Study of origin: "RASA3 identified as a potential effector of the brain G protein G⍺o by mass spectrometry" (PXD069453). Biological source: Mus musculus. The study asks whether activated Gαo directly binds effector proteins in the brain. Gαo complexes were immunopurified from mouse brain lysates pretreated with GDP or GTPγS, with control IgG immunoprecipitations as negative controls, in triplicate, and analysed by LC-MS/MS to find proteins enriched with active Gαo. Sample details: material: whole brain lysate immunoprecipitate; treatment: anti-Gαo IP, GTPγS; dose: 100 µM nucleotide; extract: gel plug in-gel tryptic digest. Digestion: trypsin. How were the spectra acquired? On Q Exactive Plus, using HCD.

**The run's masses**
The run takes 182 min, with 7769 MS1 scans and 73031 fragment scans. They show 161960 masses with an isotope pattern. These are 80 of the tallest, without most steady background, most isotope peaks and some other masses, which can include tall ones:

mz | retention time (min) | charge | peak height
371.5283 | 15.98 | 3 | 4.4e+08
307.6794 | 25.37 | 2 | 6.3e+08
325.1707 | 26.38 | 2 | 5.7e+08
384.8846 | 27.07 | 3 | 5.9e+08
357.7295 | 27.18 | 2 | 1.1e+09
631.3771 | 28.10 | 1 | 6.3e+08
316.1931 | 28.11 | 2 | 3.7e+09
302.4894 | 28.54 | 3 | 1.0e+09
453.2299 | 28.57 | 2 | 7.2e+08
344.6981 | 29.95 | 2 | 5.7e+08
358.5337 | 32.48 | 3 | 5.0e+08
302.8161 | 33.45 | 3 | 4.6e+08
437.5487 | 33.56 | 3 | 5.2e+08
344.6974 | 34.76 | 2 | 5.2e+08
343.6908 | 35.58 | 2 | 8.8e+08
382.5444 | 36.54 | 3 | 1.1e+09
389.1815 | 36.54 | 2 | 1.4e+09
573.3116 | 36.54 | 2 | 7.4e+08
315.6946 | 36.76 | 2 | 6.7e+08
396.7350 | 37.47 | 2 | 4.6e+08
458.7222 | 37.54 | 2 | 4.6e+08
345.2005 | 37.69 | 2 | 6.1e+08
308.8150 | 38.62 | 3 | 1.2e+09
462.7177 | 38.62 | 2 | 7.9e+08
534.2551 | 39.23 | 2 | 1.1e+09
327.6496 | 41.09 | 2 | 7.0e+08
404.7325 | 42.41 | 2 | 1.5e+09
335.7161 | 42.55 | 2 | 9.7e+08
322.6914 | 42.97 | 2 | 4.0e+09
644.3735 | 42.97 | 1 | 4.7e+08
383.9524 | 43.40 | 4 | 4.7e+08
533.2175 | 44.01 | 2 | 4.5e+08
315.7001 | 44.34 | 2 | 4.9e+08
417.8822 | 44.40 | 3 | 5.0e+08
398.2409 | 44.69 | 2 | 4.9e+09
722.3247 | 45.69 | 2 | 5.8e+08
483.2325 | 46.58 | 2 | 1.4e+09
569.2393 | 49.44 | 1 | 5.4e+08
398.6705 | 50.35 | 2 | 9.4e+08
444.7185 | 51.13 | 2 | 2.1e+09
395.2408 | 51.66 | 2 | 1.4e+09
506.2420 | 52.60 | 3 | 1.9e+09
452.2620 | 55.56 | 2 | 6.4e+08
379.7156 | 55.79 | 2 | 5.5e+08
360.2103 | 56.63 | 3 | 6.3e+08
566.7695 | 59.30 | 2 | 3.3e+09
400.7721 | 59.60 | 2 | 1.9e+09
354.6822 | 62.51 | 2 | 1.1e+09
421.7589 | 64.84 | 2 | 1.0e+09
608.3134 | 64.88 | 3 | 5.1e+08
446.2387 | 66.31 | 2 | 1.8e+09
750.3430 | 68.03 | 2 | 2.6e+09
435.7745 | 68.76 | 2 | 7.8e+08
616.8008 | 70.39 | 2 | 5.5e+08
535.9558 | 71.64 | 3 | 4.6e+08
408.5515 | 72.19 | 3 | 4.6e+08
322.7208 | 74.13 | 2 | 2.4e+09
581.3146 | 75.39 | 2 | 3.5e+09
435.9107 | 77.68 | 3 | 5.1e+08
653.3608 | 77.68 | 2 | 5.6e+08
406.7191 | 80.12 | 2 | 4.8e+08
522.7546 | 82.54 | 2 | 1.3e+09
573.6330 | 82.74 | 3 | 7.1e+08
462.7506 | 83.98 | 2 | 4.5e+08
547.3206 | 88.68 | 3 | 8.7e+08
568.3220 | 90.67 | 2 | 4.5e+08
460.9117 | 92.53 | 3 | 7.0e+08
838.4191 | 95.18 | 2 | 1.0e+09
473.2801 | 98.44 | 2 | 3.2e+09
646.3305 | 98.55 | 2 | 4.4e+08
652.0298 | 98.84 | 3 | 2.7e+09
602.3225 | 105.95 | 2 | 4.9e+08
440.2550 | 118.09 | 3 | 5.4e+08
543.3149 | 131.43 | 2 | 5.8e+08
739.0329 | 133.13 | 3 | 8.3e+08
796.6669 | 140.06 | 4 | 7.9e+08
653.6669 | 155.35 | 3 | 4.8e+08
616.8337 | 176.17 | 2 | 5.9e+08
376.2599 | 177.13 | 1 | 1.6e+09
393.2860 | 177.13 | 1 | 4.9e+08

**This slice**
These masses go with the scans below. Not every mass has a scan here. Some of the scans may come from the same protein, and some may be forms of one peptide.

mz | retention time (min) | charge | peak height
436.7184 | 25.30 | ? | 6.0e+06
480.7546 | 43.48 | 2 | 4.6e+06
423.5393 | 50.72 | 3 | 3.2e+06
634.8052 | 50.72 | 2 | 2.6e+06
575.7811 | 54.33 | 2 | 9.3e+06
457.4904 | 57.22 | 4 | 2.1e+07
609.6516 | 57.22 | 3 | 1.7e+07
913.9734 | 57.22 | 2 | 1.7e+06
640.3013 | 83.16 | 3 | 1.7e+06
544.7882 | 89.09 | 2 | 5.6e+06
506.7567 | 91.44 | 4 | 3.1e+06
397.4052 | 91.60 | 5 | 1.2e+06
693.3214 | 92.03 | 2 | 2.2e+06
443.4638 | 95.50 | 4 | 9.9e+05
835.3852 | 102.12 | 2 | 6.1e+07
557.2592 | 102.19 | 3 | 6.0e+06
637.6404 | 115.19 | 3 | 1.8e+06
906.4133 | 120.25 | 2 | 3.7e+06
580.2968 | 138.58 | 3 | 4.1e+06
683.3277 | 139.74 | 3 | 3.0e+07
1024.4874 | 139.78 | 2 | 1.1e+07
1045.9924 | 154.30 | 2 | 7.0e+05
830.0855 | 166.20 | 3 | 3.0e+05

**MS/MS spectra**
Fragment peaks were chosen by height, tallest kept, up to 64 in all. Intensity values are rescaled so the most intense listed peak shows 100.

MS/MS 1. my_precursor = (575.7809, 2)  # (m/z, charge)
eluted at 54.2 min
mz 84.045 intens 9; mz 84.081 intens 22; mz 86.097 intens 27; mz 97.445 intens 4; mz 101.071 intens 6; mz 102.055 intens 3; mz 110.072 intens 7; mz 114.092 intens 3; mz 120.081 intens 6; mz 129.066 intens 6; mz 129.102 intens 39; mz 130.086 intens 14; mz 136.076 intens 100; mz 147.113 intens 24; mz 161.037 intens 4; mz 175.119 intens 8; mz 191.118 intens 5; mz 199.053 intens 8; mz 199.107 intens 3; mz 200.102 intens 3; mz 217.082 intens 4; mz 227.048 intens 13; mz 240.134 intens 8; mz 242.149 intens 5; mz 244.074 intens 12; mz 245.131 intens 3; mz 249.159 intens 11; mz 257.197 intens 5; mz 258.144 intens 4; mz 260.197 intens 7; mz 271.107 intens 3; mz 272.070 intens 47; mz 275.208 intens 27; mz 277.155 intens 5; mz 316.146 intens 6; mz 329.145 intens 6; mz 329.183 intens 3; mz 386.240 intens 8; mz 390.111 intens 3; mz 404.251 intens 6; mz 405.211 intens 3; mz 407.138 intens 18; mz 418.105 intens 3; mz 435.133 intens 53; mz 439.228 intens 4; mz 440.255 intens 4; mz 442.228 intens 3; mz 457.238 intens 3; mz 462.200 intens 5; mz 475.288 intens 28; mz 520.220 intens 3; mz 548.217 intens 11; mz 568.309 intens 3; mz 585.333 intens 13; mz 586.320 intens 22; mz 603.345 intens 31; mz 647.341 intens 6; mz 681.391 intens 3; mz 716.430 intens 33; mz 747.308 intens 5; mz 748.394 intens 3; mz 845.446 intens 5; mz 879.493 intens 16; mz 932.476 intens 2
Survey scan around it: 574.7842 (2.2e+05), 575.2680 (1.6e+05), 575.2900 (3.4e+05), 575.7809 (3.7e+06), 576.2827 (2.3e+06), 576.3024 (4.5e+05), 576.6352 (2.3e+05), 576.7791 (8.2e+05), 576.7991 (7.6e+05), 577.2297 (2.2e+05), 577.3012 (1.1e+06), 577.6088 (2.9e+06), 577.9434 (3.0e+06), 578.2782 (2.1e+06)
Fragment ions: y1 +K = 147.113, y2 +K = 275.208, y3 +E = 404.251, y4 +A = 475.288, y5 +Q = 603.345, y6 +L = 716.430, y7 +Y = 879.493, y7^2 = 440.255, b2 +C(cam)Q(-nh3) = 272.070, b3 +Y = 435.133, b4 +L = 548.217, b6 +QA = 747.308, y1-H2O = 129.102, y1-NH3 = 130.086, y2-H2O = 257.197, y3-H2O = 386.240, y5-H2O = 585.333, y5-NH3 = 586.320, b3-NH3 = 418.105, a2 = 244.074, a3 = 407.138, a4 = 520.220, int(QA) = 200.102, int(EK-H2O) = 240.134, int(LQ) = 242.149, int(YL-CO) = 249.159, int(EK) = 258.144, int(YL) = 277.155, int(QAE) = 329.145, int(AEK) = 329.183, int(YLQ) = 405.211, int(LQAE) = 442.228, int(QAEK) = 457.238, imm E-H2O = 84.045, imm K-NH3 = 84.081, imm L/I = 86.097, imm Q = 101.071, imm E = 102.055, imm Y = 136.076
Candidates:
1) C(cam)Q(-nh3)YLQAEKK [0.90]
Source protein: Myosin-9 (Myh9, Q8VDD5)

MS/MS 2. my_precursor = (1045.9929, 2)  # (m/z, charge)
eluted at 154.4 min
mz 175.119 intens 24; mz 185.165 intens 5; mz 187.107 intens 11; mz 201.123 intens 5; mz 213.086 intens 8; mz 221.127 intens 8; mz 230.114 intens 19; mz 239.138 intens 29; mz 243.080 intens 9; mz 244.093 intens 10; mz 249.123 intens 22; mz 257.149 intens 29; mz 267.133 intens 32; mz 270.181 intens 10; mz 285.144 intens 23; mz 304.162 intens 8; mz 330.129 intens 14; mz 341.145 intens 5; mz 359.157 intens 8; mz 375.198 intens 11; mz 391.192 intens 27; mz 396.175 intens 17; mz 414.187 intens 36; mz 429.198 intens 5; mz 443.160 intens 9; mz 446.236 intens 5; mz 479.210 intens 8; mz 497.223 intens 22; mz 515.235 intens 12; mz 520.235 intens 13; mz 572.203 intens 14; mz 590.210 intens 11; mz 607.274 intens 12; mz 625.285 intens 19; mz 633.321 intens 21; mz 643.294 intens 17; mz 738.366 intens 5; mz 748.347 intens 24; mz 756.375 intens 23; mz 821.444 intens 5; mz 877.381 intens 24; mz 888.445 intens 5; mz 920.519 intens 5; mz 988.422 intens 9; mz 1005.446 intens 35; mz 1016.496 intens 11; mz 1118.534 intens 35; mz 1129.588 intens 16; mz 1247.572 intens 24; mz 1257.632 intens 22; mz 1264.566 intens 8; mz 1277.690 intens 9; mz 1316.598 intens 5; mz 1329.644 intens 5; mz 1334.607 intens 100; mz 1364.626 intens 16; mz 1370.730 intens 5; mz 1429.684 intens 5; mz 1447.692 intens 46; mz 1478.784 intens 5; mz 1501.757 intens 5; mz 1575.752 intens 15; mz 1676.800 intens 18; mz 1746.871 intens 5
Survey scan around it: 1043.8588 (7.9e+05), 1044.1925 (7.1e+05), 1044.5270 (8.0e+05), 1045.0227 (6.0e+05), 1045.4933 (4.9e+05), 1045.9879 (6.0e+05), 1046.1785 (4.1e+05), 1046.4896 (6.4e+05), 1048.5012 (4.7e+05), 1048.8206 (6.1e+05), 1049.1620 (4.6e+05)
Fragment ions: y1 +R = 175.119, y2 +E = 304.162, y3 +S = 391.192, y4 +E = 520.235, y5 +L = 633.321, y6 +D = 748.347, y7 +E = 877.381, y8 +Q = 1005.446, y9 +L = 1118.534, y10 +E = 1247.572, y11 +S = 1334.607, y12 +I = 1447.692, y13 +Q = 1575.752, y14 +T = 1676.800, y8-NH3 = 988.422, y11-H2O = 1316.598, y12-H2O = 1429.684, int(IS) = 201.123, int(TQ) = 230.114, int(ETQ-H2O) = 341.145, int(ETQ) = 359.157
Candidates:
1) (carb)-ELETQISELQEDLESER [0.80]
Source protein: Myosin-9 (Myh9, Q8VDD5), if the peptide is right

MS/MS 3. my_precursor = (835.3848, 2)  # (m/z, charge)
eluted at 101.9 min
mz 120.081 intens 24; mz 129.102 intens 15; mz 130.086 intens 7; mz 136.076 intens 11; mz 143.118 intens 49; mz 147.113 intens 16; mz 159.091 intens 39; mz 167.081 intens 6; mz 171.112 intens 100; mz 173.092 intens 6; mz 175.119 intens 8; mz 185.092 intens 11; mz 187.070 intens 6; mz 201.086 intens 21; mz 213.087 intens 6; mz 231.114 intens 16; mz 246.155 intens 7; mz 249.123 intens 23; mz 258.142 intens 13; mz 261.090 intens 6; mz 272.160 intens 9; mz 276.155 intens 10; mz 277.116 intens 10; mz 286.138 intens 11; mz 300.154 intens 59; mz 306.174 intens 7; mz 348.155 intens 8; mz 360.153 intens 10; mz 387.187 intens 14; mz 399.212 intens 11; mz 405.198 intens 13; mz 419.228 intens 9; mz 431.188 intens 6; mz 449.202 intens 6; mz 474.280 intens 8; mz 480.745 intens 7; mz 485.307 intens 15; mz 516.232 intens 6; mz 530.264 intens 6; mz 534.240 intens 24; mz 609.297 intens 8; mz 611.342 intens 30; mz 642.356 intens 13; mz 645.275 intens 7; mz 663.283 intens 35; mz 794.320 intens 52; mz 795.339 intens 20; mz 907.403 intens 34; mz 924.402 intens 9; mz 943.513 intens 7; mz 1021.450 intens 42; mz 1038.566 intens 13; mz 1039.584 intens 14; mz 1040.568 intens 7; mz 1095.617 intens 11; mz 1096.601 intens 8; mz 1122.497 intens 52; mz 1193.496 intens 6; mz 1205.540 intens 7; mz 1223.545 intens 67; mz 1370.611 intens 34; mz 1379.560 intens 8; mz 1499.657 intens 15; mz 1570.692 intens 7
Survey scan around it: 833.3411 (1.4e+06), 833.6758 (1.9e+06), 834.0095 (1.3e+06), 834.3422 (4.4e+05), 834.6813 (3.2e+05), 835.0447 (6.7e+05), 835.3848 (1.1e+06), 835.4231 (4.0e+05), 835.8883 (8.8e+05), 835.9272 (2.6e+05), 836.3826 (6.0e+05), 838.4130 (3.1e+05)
Fragment ions: y1 +K = 147.113, y2 +E = 276.155, y3 +E = 405.198, y4 +E = 534.240, y5 +E = 663.283, y6 +M = 794.320, y7 +L = 907.403, y8 +N = 1021.450, y9 +T = 1122.497, y10 +T = 1223.545, y11 +F = 1370.611, y12 +E = 1499.657, y13 +A = 1570.692, b2 +VA = 171.112, b3 +E = 300.154, y1-H2O = 129.102, y1-NH3 = 130.086, y2-H2O = 258.142, y3-H2O = 387.187, y4-H2O = 516.232, y5-H2O = 645.275, y10-H2O = 1205.540, b5-H2O = 530.264, a2 = 143.118, a3 = 272.160, int(AE-CO) = 173.092, int(AE) = 201.086, int(FT-H2O) = 231.114, int(FT) = 249.123, int(ME) = 261.090, int(EF) = 277.116, int(AEF) = 348.155, int(AEFT) = 449.202, imm F = 120.081
Candidates:
1) VAEFTTNLMEEEEK [0.99]
Source protein: Myosin-9 (Myh9, Q8VDD5)

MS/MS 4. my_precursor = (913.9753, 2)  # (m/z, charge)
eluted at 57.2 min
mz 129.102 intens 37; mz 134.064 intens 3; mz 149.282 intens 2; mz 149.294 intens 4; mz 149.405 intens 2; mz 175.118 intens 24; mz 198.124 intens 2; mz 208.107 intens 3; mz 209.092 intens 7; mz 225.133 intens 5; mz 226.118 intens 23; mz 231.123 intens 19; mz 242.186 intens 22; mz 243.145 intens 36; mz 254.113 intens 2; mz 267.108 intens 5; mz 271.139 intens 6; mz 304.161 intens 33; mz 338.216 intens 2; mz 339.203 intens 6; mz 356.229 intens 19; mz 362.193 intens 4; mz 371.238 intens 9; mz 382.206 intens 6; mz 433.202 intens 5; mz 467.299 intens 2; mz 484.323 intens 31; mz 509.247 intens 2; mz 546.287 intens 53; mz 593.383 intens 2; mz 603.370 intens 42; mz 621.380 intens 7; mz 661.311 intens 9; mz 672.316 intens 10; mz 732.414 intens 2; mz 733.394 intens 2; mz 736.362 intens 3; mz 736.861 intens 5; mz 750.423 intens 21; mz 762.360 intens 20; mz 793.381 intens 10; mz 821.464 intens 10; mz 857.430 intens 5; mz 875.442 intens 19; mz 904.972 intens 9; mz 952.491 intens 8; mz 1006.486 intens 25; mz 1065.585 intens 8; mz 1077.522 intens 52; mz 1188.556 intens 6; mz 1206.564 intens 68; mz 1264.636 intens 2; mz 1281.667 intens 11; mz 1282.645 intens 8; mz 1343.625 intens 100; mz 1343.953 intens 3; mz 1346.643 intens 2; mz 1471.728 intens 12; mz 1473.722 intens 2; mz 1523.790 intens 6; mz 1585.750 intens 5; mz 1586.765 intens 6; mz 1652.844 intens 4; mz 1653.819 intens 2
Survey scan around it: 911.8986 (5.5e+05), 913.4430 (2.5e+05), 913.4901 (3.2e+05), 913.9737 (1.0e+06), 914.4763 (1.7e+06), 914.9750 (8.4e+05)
Fragment ions: y1 +R = 175.118, y2 +E = 304.161, y3 +E = 433.202, y4 +L = 546.287, y5 +D = 661.311, y6 +T = 762.360, y7 +I = 875.442, y8 +M = 1006.486, y9 +A = 1077.522, y10 +E = 1206.564, y11 +H = 1343.625, y11^2 = 672.316, y12 +K = 1471.728, y12^2 = 736.362, y13 +N = 1585.750, y13^2 = 793.381, y14^2 +K = 857.430, b2 +LK = 242.186, b3 +N = 356.229, b4 +K = 484.323, b5 +H = 621.380, b6 +E = 750.423, b7 +A = 821.464, b8 +M = 952.491, b9 +I = 1065.585, b11 +TD = 1281.667, b13 +LE = 1523.790, b14 +E = 1652.844, y10-H2O = 1188.556, b3-H2O = 338.216, b3-NH3 = 339.203, b4-NH3 = 467.299, b5-H2O = 603.370, b6-H2O = 732.414, b6-NH3 = 733.394, b11-NH3 = 1264.636, a5 = 593.383, prec-H2O^2 = 904.972, int(KN) = 243.145, int(HE) = 267.108, int(KNK) = 371.238, int(NKHE) = 509.247, y13 iso1 = 1586.765
Candidates:
1) LKNKHEAMITDLEER [0.99]
Source protein: Myosin-9 (Myh9, Q8VDD5)

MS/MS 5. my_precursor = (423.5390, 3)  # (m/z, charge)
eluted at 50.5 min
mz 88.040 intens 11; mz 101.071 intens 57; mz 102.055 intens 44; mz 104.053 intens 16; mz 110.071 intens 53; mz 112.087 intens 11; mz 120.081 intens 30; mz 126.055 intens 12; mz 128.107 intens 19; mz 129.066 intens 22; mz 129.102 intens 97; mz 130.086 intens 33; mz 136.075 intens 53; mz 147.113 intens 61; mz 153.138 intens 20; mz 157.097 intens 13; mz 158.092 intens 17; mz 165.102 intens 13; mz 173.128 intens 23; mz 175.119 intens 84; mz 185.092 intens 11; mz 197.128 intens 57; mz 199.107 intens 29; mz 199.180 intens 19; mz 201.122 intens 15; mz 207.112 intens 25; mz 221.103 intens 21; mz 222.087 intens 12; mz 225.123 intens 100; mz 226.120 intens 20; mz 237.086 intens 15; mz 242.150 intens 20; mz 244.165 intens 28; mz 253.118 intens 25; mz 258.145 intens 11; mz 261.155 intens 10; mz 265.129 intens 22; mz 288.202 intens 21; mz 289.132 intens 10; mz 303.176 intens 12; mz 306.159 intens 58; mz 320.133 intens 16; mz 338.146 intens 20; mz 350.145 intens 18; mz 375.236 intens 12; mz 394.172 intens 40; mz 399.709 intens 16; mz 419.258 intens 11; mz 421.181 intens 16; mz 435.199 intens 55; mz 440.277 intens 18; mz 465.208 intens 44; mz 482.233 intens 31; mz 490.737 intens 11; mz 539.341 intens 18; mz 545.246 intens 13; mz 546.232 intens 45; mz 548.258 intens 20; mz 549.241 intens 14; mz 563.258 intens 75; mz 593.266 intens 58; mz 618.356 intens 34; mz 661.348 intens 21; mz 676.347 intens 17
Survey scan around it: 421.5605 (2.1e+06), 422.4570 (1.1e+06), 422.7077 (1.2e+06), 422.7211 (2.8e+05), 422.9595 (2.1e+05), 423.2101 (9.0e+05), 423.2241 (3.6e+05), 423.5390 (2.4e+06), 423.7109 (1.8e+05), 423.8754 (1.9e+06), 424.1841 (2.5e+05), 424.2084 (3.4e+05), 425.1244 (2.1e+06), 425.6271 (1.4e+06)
Fragment ions: y1 +R = 175.119, y2 +M = 306.159, y3 +E = 435.199, y4 +Q = 563.258, y5 +I = 676.347, b2 +(+26)-TH = 265.129, b3 +E = 394.172, b4 +A = 465.208, b5 +Q = 593.266, b8^2 +IQE = 482.233, y1-NH3 = 158.092, y2-NH3 = 289.132, y4-H2O = 545.246, y4-NH3 = 546.232, int(HEA-H2O) = 320.133, int(HEA) = 338.146, imm Q = 101.071, imm E = 102.055, imm M = 104.053, imm H = 110.071, imm R-NH3 = 112.087
Candidates:
1) (+26)-THEAQIQEMR [0.85]
Source protein: Myosin-9 (Myh9, Q8VDD5)

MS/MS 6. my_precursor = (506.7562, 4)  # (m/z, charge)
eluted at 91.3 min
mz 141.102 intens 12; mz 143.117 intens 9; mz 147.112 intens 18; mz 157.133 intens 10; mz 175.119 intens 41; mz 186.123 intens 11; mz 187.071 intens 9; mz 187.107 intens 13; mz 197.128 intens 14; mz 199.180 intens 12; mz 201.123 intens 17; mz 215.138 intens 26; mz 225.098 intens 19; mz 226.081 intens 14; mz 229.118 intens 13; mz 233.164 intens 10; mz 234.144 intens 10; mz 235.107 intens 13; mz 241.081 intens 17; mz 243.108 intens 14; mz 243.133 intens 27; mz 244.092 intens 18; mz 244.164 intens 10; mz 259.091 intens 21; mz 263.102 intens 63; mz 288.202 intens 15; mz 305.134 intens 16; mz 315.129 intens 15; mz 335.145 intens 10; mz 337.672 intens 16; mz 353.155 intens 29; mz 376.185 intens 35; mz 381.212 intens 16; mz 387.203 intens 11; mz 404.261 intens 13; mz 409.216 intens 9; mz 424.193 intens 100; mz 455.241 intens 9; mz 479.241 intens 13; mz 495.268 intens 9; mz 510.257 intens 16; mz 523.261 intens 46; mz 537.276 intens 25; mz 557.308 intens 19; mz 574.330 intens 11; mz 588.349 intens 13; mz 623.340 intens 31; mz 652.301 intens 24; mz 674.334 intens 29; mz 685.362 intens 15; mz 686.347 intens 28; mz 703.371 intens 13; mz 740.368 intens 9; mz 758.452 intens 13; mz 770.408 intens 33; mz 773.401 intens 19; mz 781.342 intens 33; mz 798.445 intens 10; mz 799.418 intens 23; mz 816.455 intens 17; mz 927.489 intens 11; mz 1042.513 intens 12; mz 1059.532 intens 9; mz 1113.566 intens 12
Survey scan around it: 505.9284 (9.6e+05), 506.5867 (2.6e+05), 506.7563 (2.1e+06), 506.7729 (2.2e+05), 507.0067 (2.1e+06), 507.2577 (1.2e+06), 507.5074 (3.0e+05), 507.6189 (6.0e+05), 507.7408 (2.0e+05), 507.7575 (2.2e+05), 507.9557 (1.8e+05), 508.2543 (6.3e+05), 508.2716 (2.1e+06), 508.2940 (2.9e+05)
Fragment ions: y1 +R = 175.119, y4 +QTK(ac) = 574.330, y5 +E = 703.371, y6 +L = 816.455, y8 +DQ = 1059.532, b2 +HS = 225.098, b3 +Q = 353.155, b4 +A = 424.193, b5 +V = 523.261, b6 +E = 652.301, b7 +E = 781.342, y4-NH3 = 557.308, y5-H2O = 685.362, y5-NH3 = 686.347, y6-H2O = 798.445, y7-NH3 = 927.489, y8-NH3 = 1042.513, b3-H2O = 335.145, a5 = 495.268, int(ADQ) = 315.129, imm K(ac) = 143.117
Candidates:
1) HSQAVEELADQLEQTK(ac)R [0.70]
Source protein: Myosin-9 (Myh9, Q8VDD5), if the peptide is right

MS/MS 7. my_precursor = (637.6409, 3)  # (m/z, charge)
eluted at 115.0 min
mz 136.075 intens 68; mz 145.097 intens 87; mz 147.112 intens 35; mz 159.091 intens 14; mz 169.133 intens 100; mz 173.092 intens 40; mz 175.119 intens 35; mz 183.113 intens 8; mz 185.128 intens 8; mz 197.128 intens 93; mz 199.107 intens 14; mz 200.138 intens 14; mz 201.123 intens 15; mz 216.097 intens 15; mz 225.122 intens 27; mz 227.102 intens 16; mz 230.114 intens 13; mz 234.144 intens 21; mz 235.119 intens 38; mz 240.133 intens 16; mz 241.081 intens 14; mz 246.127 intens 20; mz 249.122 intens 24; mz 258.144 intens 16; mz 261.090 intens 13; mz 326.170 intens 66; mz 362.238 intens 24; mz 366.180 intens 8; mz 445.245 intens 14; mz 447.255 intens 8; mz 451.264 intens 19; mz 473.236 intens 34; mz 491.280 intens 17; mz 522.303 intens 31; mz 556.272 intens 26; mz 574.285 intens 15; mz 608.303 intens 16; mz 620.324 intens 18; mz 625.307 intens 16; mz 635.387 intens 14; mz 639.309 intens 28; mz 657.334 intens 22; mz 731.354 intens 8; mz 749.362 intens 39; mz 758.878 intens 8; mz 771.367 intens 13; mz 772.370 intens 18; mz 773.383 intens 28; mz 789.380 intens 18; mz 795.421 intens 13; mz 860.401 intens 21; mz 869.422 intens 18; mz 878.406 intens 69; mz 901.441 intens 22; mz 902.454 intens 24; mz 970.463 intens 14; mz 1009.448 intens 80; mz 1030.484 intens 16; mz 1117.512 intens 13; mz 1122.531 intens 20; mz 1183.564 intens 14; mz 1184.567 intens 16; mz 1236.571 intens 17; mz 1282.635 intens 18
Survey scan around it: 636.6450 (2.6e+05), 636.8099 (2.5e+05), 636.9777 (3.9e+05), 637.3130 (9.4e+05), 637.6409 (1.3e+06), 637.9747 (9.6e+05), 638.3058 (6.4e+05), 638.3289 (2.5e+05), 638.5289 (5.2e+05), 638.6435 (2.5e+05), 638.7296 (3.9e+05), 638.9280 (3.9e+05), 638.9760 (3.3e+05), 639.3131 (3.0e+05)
Fragment ions: y1 +K = 147.112, y2 +S = 234.144, y3 +K = 362.238, y4 +E = 491.280, y5 +E = 620.324, y6 +E = 749.362, y7 +E = 878.406, y8 +M = 1009.448, y9 +L = 1122.531, y10 +N = 1236.571, b2 +(+26)-VA = 197.128, b3 +E = 326.170, b4 +F = 473.236, b5 +T = 574.285, b7 +TN = 789.380, b8 +L = 902.454, y6-H2O = 731.354, y6-H2O^2 = 366.180, y7-H2O = 860.401, b5-H2O = 556.272, b7-H2O = 771.367, a2 = 169.133, a4 = 445.245, int(TN) = 216.097, int(EK-H2O) = 240.133, int(FT) = 249.122, int(EK) = 258.144, int(ME) = 261.090
Candidates:
1) (+26)-VAEFTTNLMEEEEKSK [0.90]
Source protein: Myosin-9 (Myh9, Q8VDD5)

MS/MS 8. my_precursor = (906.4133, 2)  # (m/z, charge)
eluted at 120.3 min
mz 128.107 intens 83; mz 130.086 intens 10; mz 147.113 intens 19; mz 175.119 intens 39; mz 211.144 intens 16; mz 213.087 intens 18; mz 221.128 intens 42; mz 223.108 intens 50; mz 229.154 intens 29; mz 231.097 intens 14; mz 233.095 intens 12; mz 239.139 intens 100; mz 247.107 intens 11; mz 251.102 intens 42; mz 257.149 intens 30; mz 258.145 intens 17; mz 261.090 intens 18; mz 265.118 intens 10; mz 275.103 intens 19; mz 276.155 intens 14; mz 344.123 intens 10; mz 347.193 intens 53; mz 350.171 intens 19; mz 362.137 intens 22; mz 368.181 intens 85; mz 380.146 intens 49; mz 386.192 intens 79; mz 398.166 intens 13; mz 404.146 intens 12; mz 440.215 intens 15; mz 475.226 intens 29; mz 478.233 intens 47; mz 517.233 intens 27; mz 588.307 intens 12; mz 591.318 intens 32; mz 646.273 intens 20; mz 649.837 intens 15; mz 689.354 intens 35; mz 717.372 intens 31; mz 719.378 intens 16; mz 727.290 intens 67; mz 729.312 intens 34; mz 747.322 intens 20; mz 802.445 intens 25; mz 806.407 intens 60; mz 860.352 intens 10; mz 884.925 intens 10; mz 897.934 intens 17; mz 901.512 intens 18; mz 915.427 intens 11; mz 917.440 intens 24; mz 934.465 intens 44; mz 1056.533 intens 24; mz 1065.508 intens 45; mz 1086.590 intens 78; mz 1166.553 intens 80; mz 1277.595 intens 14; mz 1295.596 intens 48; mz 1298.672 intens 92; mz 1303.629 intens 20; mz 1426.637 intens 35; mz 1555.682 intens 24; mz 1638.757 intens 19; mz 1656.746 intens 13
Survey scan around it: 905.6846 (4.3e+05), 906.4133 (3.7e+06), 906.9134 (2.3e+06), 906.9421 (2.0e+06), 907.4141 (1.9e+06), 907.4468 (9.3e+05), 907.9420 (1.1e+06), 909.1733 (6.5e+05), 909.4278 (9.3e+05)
Fragment ions: y1 +K = 147.113, y2 +E = 276.155, y3 +A = 347.193, y4 +M = 478.233, y5 +L = 591.318, y6 +Q = 719.378, y7 +S = 806.407, y8 +Q = 934.465, y9 +M = 1065.508, y10 +T = 1166.553, y11 +E = 1295.596, y12 +M = 1426.637, y13 +E = 1555.682, b2 +(ac)-LT = 257.149, b3 +E = 386.192, b4 +M = 517.233, b5 +E = 646.273, b6 +T = 747.322, y1-NH3 = 130.086, y2-H2O = 258.145, y8-NH3 = 917.440, y11-H2O = 1277.595, b2-H2O = 239.139, b3-H2O = 368.181, b6-H2O = 729.312, b7-H2O = 860.352, a1 = 128.107, a2 = 229.154, int(TE-H2O) = 213.087, int(TE) = 231.097, int(TM) = 233.095, int(EM) = 261.090, int(TEM) = 362.137
Candidates:
1) (ac)-LTEMETMQSQLMAEK [0.90]
Source protein: Myosin-9 (Myh9, Q8VDD5)

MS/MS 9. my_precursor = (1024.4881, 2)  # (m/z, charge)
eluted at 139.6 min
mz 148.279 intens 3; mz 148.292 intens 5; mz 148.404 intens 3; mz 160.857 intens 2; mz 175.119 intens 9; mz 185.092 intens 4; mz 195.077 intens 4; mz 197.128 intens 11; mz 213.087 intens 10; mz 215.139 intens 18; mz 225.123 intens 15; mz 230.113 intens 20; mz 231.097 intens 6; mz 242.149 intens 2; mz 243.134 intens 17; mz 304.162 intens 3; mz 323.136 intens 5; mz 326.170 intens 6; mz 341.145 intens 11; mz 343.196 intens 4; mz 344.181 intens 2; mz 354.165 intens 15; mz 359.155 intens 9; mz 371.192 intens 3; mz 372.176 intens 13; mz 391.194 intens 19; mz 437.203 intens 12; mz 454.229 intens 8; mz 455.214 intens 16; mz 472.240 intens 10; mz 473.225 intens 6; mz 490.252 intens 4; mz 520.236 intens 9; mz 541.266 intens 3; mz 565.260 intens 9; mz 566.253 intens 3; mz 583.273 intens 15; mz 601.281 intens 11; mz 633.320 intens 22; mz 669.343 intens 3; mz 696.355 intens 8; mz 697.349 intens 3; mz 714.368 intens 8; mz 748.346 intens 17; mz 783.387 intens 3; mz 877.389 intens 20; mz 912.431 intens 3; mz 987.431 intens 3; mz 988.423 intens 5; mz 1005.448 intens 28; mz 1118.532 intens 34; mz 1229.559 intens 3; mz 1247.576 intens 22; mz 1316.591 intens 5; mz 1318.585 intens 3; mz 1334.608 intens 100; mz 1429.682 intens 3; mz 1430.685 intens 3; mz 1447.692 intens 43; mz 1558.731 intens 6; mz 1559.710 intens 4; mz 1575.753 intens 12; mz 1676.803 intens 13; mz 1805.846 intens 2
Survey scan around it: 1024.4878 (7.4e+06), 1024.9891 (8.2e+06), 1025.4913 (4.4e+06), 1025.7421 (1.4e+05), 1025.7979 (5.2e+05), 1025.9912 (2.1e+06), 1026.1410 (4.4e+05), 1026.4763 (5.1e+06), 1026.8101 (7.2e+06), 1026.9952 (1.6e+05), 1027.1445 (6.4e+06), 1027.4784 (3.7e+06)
Fragment ions: y1 +R = 175.119, y2 +E = 304.162, y3 +S = 391.194, y4 +E = 520.236, y5 +L = 633.320, y6 +D = 748.346, y7 +E = 877.389, y8 +Q = 1005.448, y9 +L = 1118.532, y10 +E = 1247.576, y11 +S = 1334.608, y12 +I = 1447.692, y13 +Q = 1575.753, y14 +T = 1676.803, y15 +E = 1805.846, b2 +EL = 243.134, b3 +E = 372.176, b4 +T = 473.225, b5 +Q = 601.281, b6 +I = 714.368, y8-H2O = 987.431, y8-NH3 = 988.423, y10-H2O = 1229.559, y11-H2O = 1316.591, y12-H2O = 1429.682, y13-NH3 = 1558.731, b2-H2O = 225.123, b3-H2O = 354.165, b4-H2O = 455.214, b5-H2O = 583.273, b6-H2O = 696.355, b7-H2O = 783.387, b8-H2O = 912.431, a2 = 215.139, a3 = 344.181, int(ET-H2O) = 213.087, int(TQ) = 230.113, int(ET) = 231.097, int(QI) = 242.149, int(ETQ-H2O) = 341.145, int(TQI) = 343.196, int(ETQ) = 359.155, int(ELQ) = 371.192, int(LETQ) = 472.240, y12-H2O iso1 = 1430.685
Candidates:
1) ELETQISELQEDLESER [0.99]
Source protein: Myosin-9 (Myh9, Q8VDD5)

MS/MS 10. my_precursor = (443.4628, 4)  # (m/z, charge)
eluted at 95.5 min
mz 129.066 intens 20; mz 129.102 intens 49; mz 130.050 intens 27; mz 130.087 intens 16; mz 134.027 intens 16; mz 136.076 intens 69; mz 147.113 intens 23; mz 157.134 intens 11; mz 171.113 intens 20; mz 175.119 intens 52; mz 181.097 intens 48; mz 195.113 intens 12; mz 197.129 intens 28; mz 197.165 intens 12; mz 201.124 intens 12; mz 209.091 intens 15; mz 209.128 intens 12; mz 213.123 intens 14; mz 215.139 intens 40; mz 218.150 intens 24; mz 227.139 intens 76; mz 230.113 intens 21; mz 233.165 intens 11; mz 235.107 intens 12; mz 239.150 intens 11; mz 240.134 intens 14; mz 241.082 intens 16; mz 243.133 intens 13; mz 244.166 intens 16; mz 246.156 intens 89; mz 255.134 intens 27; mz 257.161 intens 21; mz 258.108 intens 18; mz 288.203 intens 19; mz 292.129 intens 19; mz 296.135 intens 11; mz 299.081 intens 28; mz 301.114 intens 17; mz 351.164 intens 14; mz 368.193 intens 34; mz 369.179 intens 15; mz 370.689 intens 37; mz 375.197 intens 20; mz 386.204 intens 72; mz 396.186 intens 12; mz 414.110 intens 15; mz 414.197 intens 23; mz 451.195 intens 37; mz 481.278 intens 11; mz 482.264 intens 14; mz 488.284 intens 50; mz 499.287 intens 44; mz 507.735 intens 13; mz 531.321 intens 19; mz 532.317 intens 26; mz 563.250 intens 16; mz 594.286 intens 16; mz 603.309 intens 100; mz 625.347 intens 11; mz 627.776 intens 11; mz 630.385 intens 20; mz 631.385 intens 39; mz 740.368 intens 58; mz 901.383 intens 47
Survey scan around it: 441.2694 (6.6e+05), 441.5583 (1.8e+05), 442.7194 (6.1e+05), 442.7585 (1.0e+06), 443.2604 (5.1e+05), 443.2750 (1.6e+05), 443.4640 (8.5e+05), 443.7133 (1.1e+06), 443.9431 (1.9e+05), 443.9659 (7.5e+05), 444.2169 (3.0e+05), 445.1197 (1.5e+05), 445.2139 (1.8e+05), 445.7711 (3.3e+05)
Fragment ions: nothing assigned
Candidates: no reliable match

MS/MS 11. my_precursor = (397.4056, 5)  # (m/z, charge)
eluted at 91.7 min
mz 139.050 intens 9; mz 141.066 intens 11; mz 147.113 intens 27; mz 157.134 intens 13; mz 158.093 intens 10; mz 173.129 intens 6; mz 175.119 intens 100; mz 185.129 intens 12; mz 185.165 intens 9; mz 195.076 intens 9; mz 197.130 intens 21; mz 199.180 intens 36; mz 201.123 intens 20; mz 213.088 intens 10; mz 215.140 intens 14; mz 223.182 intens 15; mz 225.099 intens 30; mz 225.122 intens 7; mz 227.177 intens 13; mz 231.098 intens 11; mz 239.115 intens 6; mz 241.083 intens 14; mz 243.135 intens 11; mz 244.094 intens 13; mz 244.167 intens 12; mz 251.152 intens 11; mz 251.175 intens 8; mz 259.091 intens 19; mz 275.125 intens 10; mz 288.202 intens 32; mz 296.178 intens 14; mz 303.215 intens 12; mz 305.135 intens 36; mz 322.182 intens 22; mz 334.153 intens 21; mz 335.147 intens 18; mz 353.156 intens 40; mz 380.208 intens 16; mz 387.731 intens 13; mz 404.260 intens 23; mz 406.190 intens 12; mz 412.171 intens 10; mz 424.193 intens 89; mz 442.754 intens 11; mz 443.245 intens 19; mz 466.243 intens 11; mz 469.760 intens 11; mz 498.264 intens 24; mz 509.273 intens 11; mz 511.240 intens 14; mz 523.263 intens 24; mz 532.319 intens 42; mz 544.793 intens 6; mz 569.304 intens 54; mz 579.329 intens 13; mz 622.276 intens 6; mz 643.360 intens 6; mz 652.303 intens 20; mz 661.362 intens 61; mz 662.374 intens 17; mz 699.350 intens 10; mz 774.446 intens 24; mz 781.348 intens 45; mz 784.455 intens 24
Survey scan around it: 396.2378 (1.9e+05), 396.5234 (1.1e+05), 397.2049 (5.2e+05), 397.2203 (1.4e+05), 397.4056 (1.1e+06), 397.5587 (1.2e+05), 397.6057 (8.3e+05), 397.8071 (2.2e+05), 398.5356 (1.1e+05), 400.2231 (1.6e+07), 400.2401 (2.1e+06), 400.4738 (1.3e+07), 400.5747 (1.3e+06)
Fragment ions: y1 +R = 175.119, y2 +K = 303.215, y3 +T = 404.260, y4 +Q = 532.319, y5 +E = 661.362, y6 +L = 774.446, y6^2 = 387.731, y8^2 +DQ = 509.273, y9^2 +A = 544.793, b2 +HS = 225.099, b3 +Q = 353.156, b4 +A = 424.193, b5 +V = 523.263, b6 +E = 652.303, b7 +E = 781.348, y1-NH3 = 158.093, y5-H2O = 643.360, y5-H2O^2 = 322.182, y7-H2O^2 = 442.754, y7-NH3^2 = 443.245, b3-H2O = 335.147, b4-H2O = 406.190, int(LA-CO) = 157.134, int(LA) = 185.129, int(EL-CO) = 215.140, int(EL-H2O) = 225.122, int(EE-CO) = 231.098, int(EE-H2O) = 241.083, int(EL) = 243.135, int(DQ) = 244.094, int(EE) = 259.091
Candidates:
1) HSQAVEELADQLEQTKR via the M+1 peak [0.99]
Source protein: Myosin-9 (Myh9, Q8VDD5)

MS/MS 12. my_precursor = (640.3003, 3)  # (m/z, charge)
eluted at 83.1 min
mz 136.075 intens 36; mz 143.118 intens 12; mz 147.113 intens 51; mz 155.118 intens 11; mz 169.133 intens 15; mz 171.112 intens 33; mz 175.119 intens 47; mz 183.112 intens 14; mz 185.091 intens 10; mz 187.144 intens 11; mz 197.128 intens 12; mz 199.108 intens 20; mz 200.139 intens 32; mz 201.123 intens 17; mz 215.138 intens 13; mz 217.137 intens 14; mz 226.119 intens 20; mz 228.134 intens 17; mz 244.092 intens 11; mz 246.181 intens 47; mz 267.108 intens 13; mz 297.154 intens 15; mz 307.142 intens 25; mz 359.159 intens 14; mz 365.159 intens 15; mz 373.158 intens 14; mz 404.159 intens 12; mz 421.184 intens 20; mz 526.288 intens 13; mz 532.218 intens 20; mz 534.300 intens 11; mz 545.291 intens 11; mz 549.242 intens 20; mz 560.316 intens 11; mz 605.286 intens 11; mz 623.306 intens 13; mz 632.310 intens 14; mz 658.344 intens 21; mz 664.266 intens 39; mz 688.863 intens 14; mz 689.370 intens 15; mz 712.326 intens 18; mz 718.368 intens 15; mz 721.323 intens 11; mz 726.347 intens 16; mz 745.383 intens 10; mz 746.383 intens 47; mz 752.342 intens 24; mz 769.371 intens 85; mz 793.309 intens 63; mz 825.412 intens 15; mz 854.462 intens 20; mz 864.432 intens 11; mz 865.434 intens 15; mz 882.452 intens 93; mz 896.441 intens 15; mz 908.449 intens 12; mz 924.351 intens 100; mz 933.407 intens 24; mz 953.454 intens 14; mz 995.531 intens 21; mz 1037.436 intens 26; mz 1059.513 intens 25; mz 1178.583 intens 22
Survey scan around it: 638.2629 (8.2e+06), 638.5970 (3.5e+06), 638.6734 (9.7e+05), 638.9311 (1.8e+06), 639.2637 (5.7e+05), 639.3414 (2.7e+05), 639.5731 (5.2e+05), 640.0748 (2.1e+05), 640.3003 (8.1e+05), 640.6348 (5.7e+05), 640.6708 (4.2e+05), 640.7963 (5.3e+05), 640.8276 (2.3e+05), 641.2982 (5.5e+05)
Fragment ions: y1 +K = 147.113, y2 +C(cam) = 307.142, y3 +N = 421.184, y4 +Q = 549.242, y5 +D = 664.266, y6 +E = 793.309, y7 +M = 924.351, y8 +I = 1037.436, b1 +(+26)-K = 155.118, b4 +LEE = 526.288, b6 +DQ = 769.371, b7 +I = 882.452, b8 +I = 995.531, y3-NH3 = 404.159, y4-NH3 = 532.218, b5-H2O = 623.306, b6-NH3 = 752.342, b7-H2O = 864.432, b7-NH3 = 865.434, a7 = 854.462, int(DQ) = 244.092
Candidates:
1) (+26)-KLEEDQIIMEDQNC(cam)K [0.90]
Source protein: Myosin-9 (Myh9, Q8VDD5)

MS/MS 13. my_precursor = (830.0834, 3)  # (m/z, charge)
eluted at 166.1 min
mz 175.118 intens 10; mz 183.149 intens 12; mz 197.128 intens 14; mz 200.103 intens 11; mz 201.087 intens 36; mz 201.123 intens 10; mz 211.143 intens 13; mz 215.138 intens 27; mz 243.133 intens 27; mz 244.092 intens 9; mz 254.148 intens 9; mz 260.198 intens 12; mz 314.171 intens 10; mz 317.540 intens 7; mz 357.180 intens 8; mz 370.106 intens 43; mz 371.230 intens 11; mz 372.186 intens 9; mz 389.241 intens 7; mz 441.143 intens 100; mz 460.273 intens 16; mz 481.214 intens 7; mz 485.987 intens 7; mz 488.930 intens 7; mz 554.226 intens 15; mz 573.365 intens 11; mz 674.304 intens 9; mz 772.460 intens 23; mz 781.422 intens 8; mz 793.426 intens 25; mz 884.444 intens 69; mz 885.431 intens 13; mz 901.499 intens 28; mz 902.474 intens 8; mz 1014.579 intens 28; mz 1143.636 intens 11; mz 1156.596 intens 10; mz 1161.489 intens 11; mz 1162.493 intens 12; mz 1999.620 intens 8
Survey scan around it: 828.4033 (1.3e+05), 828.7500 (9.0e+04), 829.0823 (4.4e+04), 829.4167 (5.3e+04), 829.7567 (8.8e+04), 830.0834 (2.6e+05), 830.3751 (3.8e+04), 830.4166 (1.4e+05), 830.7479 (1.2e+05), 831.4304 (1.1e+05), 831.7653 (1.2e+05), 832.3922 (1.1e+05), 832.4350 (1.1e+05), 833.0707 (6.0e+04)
Fragment ions: y2 +LK = 260.198, y3 +E = 389.241, y4 +A = 460.273, y5 +I = 573.365, y7 +AQ = 772.460, y8 +Q(deam) = 901.499, y9 +L = 1014.579, y10 +E = 1143.636, b2 +LE = 243.133, b11 = 1161.489, y3-H2O = 371.230, a2 = 215.138, int(IAE) = 314.171, int(DQI) = 357.180, b11 iso1 = 1162.493
Candidates:
1) LEGDSTDLSDQIAELQ(deam)AQIAELK [0.90]
Source protein: Myosin-9 (Myh9, Q8VDD5)

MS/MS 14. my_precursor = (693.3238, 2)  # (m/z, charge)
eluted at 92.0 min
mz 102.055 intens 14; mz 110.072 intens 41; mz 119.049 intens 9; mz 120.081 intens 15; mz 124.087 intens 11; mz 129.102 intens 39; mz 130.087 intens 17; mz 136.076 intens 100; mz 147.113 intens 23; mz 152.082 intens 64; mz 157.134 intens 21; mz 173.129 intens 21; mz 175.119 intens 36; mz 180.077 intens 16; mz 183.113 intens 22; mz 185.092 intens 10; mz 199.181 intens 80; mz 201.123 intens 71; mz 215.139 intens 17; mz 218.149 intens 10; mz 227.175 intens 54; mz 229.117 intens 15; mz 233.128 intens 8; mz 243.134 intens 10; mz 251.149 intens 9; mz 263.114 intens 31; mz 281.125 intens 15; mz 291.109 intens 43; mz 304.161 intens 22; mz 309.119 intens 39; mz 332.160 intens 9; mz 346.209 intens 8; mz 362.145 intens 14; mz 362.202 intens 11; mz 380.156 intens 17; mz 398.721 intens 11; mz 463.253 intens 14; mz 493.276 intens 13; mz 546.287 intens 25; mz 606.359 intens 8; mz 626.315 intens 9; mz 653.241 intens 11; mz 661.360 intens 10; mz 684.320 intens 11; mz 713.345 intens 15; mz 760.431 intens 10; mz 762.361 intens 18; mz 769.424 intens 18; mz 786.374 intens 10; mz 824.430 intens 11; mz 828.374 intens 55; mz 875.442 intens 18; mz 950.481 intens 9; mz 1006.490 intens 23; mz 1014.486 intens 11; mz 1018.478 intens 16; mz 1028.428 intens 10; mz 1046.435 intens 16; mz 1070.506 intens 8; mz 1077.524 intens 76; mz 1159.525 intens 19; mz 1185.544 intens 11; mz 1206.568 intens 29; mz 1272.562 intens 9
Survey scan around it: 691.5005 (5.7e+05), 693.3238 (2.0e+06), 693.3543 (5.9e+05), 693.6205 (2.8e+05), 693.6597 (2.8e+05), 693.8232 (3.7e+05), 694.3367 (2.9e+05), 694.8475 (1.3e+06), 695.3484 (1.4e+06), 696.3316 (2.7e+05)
Relative to scan 4, this peptide measures about 441.30 Da lighter. The peaks in common include scan 4's y1, y2, y4, y6, y7, y8, y9 and y10. Shifted by that mass: that scan's b5 to 180.077 (b1 here), b6 to 309.119 (b2 here), b7 to 380.156 (b3 here).
Fragment ions: y1 +R = 175.119, y2 +E = 304.161, y4 +LE = 546.287, y6 +TD = 762.361, y7 +I = 875.442, y8 +M = 1006.490, y9 +A = 1077.524, y10 +E = 1206.568, b1 +(ac)-H = 180.077, b2 +E = 309.119, b3 +A = 380.156, b2-H2O = 291.109, b3-H2O = 362.145, a1 = 152.082, a2 = 281.125, prec-H2O^2 = 684.320, imm E = 102.055, imm H = 110.072
Candidates:
1) (ac)-HEAMITDLEER [0.85]
Source protein: Myosin-9 (Myh9, Q8VDD5)

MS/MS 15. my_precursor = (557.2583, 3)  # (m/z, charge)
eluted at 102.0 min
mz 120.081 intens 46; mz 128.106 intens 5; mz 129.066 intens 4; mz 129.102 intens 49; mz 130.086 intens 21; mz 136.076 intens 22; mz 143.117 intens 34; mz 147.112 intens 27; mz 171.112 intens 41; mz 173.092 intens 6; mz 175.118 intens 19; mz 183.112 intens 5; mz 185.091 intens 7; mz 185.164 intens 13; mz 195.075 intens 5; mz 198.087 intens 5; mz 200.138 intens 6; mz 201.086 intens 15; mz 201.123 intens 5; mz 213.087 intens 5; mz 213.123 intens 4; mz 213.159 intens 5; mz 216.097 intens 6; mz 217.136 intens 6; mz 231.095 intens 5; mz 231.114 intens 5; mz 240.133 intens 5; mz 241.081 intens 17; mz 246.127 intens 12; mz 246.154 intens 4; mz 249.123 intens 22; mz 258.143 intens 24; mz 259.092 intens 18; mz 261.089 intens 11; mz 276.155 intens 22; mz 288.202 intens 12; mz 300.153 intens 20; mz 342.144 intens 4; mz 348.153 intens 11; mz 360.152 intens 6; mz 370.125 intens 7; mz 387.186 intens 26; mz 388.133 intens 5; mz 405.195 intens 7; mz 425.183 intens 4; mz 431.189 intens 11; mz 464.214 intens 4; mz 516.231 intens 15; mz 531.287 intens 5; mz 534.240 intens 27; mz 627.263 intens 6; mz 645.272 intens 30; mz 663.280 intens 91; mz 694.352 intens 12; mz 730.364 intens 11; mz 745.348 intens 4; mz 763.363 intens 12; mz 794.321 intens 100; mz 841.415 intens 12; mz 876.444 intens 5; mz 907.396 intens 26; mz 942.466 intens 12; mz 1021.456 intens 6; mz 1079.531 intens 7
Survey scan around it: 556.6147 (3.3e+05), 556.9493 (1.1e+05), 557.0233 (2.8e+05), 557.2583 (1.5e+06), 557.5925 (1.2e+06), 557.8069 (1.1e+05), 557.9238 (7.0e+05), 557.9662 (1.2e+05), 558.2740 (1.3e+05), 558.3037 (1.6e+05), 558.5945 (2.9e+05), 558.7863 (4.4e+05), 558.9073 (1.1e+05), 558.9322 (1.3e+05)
Same neutral mass as scan 3, in a different charge state and at about the same time. The peaks in common include scan 3's y1, y2, y3, y4, y5, y6, y7 and y8.
Fragment ions: y1 +K = 147.112, y2 +E = 276.155, y3 +E = 405.195, y4 +E = 534.240, y5 +E = 663.280, y6 +M = 794.321, y7 +L = 907.396, y8 +N = 1021.456, b2 +VA = 171.112, b3 +E = 300.153, b7 = 763.363, b8 +L = 876.444, y1-H2O = 129.102, y1-NH3 = 130.086, y2-H2O = 258.143, y3-H2O = 387.186, y4-H2O = 516.231, y5-H2O = 645.272, b7-H2O = 745.348, a2 = 143.117, int(AE-CO) = 173.092, int(TN-H2O) = 198.087, int(AE) = 201.086, int(TN) = 216.097, int(EE-CO) = 231.095, int(FT-H2O) = 231.114, int(EE-H2O) = 241.081, int(FT) = 249.123, int(EE) = 259.092, int(ME) = 261.089, int(AEF) = 348.153, int(EEE-H2O) = 370.125, int(EEE) = 388.133, int(FTTN) = 464.214, imm F = 120.081
Candidates:
1) VAEFTTNLMEEEEK [0.99]
Source protein: Myosin-9 (Myh9, Q8VDD5)

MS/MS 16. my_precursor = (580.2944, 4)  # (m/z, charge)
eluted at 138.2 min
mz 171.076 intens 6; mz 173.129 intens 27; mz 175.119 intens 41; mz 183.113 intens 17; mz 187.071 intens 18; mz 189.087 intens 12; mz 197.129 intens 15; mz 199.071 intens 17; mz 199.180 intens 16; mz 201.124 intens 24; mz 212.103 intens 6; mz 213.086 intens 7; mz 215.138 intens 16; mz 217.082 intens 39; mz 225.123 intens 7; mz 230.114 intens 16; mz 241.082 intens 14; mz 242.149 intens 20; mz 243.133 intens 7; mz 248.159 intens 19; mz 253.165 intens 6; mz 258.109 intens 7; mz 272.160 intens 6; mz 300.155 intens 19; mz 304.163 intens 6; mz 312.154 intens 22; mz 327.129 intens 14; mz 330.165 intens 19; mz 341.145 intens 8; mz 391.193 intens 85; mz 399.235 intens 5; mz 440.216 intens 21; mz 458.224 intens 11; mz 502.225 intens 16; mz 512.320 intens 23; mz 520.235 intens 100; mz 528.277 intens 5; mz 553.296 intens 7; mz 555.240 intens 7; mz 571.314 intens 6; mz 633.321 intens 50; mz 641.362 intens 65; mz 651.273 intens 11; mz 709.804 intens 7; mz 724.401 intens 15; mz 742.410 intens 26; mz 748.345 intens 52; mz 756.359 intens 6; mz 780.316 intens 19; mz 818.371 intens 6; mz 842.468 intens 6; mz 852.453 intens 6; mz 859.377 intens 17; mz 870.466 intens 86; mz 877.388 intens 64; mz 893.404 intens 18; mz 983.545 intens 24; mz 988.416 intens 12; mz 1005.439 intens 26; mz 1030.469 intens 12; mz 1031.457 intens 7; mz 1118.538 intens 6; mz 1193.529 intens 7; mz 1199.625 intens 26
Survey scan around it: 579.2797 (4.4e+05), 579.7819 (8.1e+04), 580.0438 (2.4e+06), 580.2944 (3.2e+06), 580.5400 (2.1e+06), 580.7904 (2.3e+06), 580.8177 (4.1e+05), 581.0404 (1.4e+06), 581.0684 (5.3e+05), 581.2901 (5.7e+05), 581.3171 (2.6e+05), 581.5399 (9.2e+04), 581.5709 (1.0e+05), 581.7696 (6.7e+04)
Fragment ions: y1 +R = 175.119, y2 +E = 304.163, y3 +S = 391.193, y4 +E = 520.235, y5 +L = 633.321, y6 +D = 748.345, y7 +E = 877.388, y8 +Q = 1005.439, y9 +L = 1118.538, b3 +IRE = 399.235, b4 +L = 512.320, b5 +E = 641.362, b6 +T = 742.410, b7 +Q = 870.466, b8 +I = 983.545, b10 +SE = 1199.625, y4-H2O = 502.225, y7-H2O = 859.377, y8-NH3 = 988.416, b2-NH3 = 253.165, b6-H2O = 724.401, b7-H2O = 852.453, a7 = 842.468, int(IS-CO) = 173.129, int(IS-H2O) = 183.113, int(SE-CO) = 189.087, int(SE-H2O) = 199.071, int(IS) = 201.124, int(TQ-H2O) = 212.103, int(EL-CO) = 215.138, int(SE) = 217.082, int(EL-H2O) = 225.123, int(TQ) = 230.114, int(QI) = 242.149, int(EL) = 243.133, int(QE) = 258.109, int(ISE-H2O) = 312.154, int(ISE) = 330.165, int(QISE) = 458.224, int(RELE) = 528.277
Candidates:
1) IRELETQISELQEDLESER via the M+1 peak [0.99]
Source protein: Myosin-9 (Myh9, Q8VDD5)

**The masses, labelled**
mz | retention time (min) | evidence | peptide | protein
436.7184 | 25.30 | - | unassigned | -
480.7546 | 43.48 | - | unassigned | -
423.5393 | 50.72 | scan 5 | (+26)-THEAQIQEMR | Myh9
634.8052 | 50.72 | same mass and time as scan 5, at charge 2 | (+26)-THEAQIQEMR | Myh9
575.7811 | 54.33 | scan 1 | C(cam)Q(-nh3)YLQAEKK | Myh9
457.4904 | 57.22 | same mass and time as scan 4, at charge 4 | LKNKHEAMITDLEER | Myh9
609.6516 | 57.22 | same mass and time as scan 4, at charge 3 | LKNKHEAMITDLEER | Myh9
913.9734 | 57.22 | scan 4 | LKNKHEAMITDLEER | Myh9
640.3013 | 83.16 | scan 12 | (+26)-KLEEDQIIMEDQNC(cam)K | Myh9
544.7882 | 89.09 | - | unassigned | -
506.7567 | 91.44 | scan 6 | HSQAVEELADQLEQTK(ac)R (uncertain) | Myh9, if the peptide is right
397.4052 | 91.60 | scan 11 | HSQAVEELADQLEQTKR via the M+1 peak | Myh9
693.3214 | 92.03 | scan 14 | (ac)-HEAMITDLEER | Myh9
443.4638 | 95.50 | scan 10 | unassigned | -
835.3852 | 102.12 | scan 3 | VAEFTTNLMEEEEK | Myh9
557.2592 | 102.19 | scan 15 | VAEFTTNLMEEEEK | Myh9
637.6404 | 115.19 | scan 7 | (+26)-VAEFTTNLMEEEEKSK | Myh9
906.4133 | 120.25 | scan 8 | (ac)-LTEMETMQSQLMAEK | Myh9
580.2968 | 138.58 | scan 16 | IRELETQISELQEDLESER via the M+1 peak | Myh9
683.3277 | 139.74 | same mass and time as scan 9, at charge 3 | ELETQISELQEDLESER | Myh9
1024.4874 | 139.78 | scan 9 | ELETQISELQEDLESER | Myh9
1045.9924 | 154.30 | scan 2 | (carb)-ELETQISELQEDLESER (uncertain) | Myh9, if the peptide is right
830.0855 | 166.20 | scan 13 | LEGDSTDLSDQIAELQ(deam)AQIAELK | Myh9

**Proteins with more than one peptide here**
- Scans 1, 3, 4, 5, 7, 8, 9, 11, 12, 13, 14, 15 and 16: 12 peptides of Myosin-9 (Myh9, Q8VDD5). These scans cover residues 868-882, 931-939, 975-989, 1001-1016, 1021-1035, 1053-1075, 1106-1124, 1182-1191 and 1194-1210 of its 1960 residues. Scans 2 and 6 may belong here too.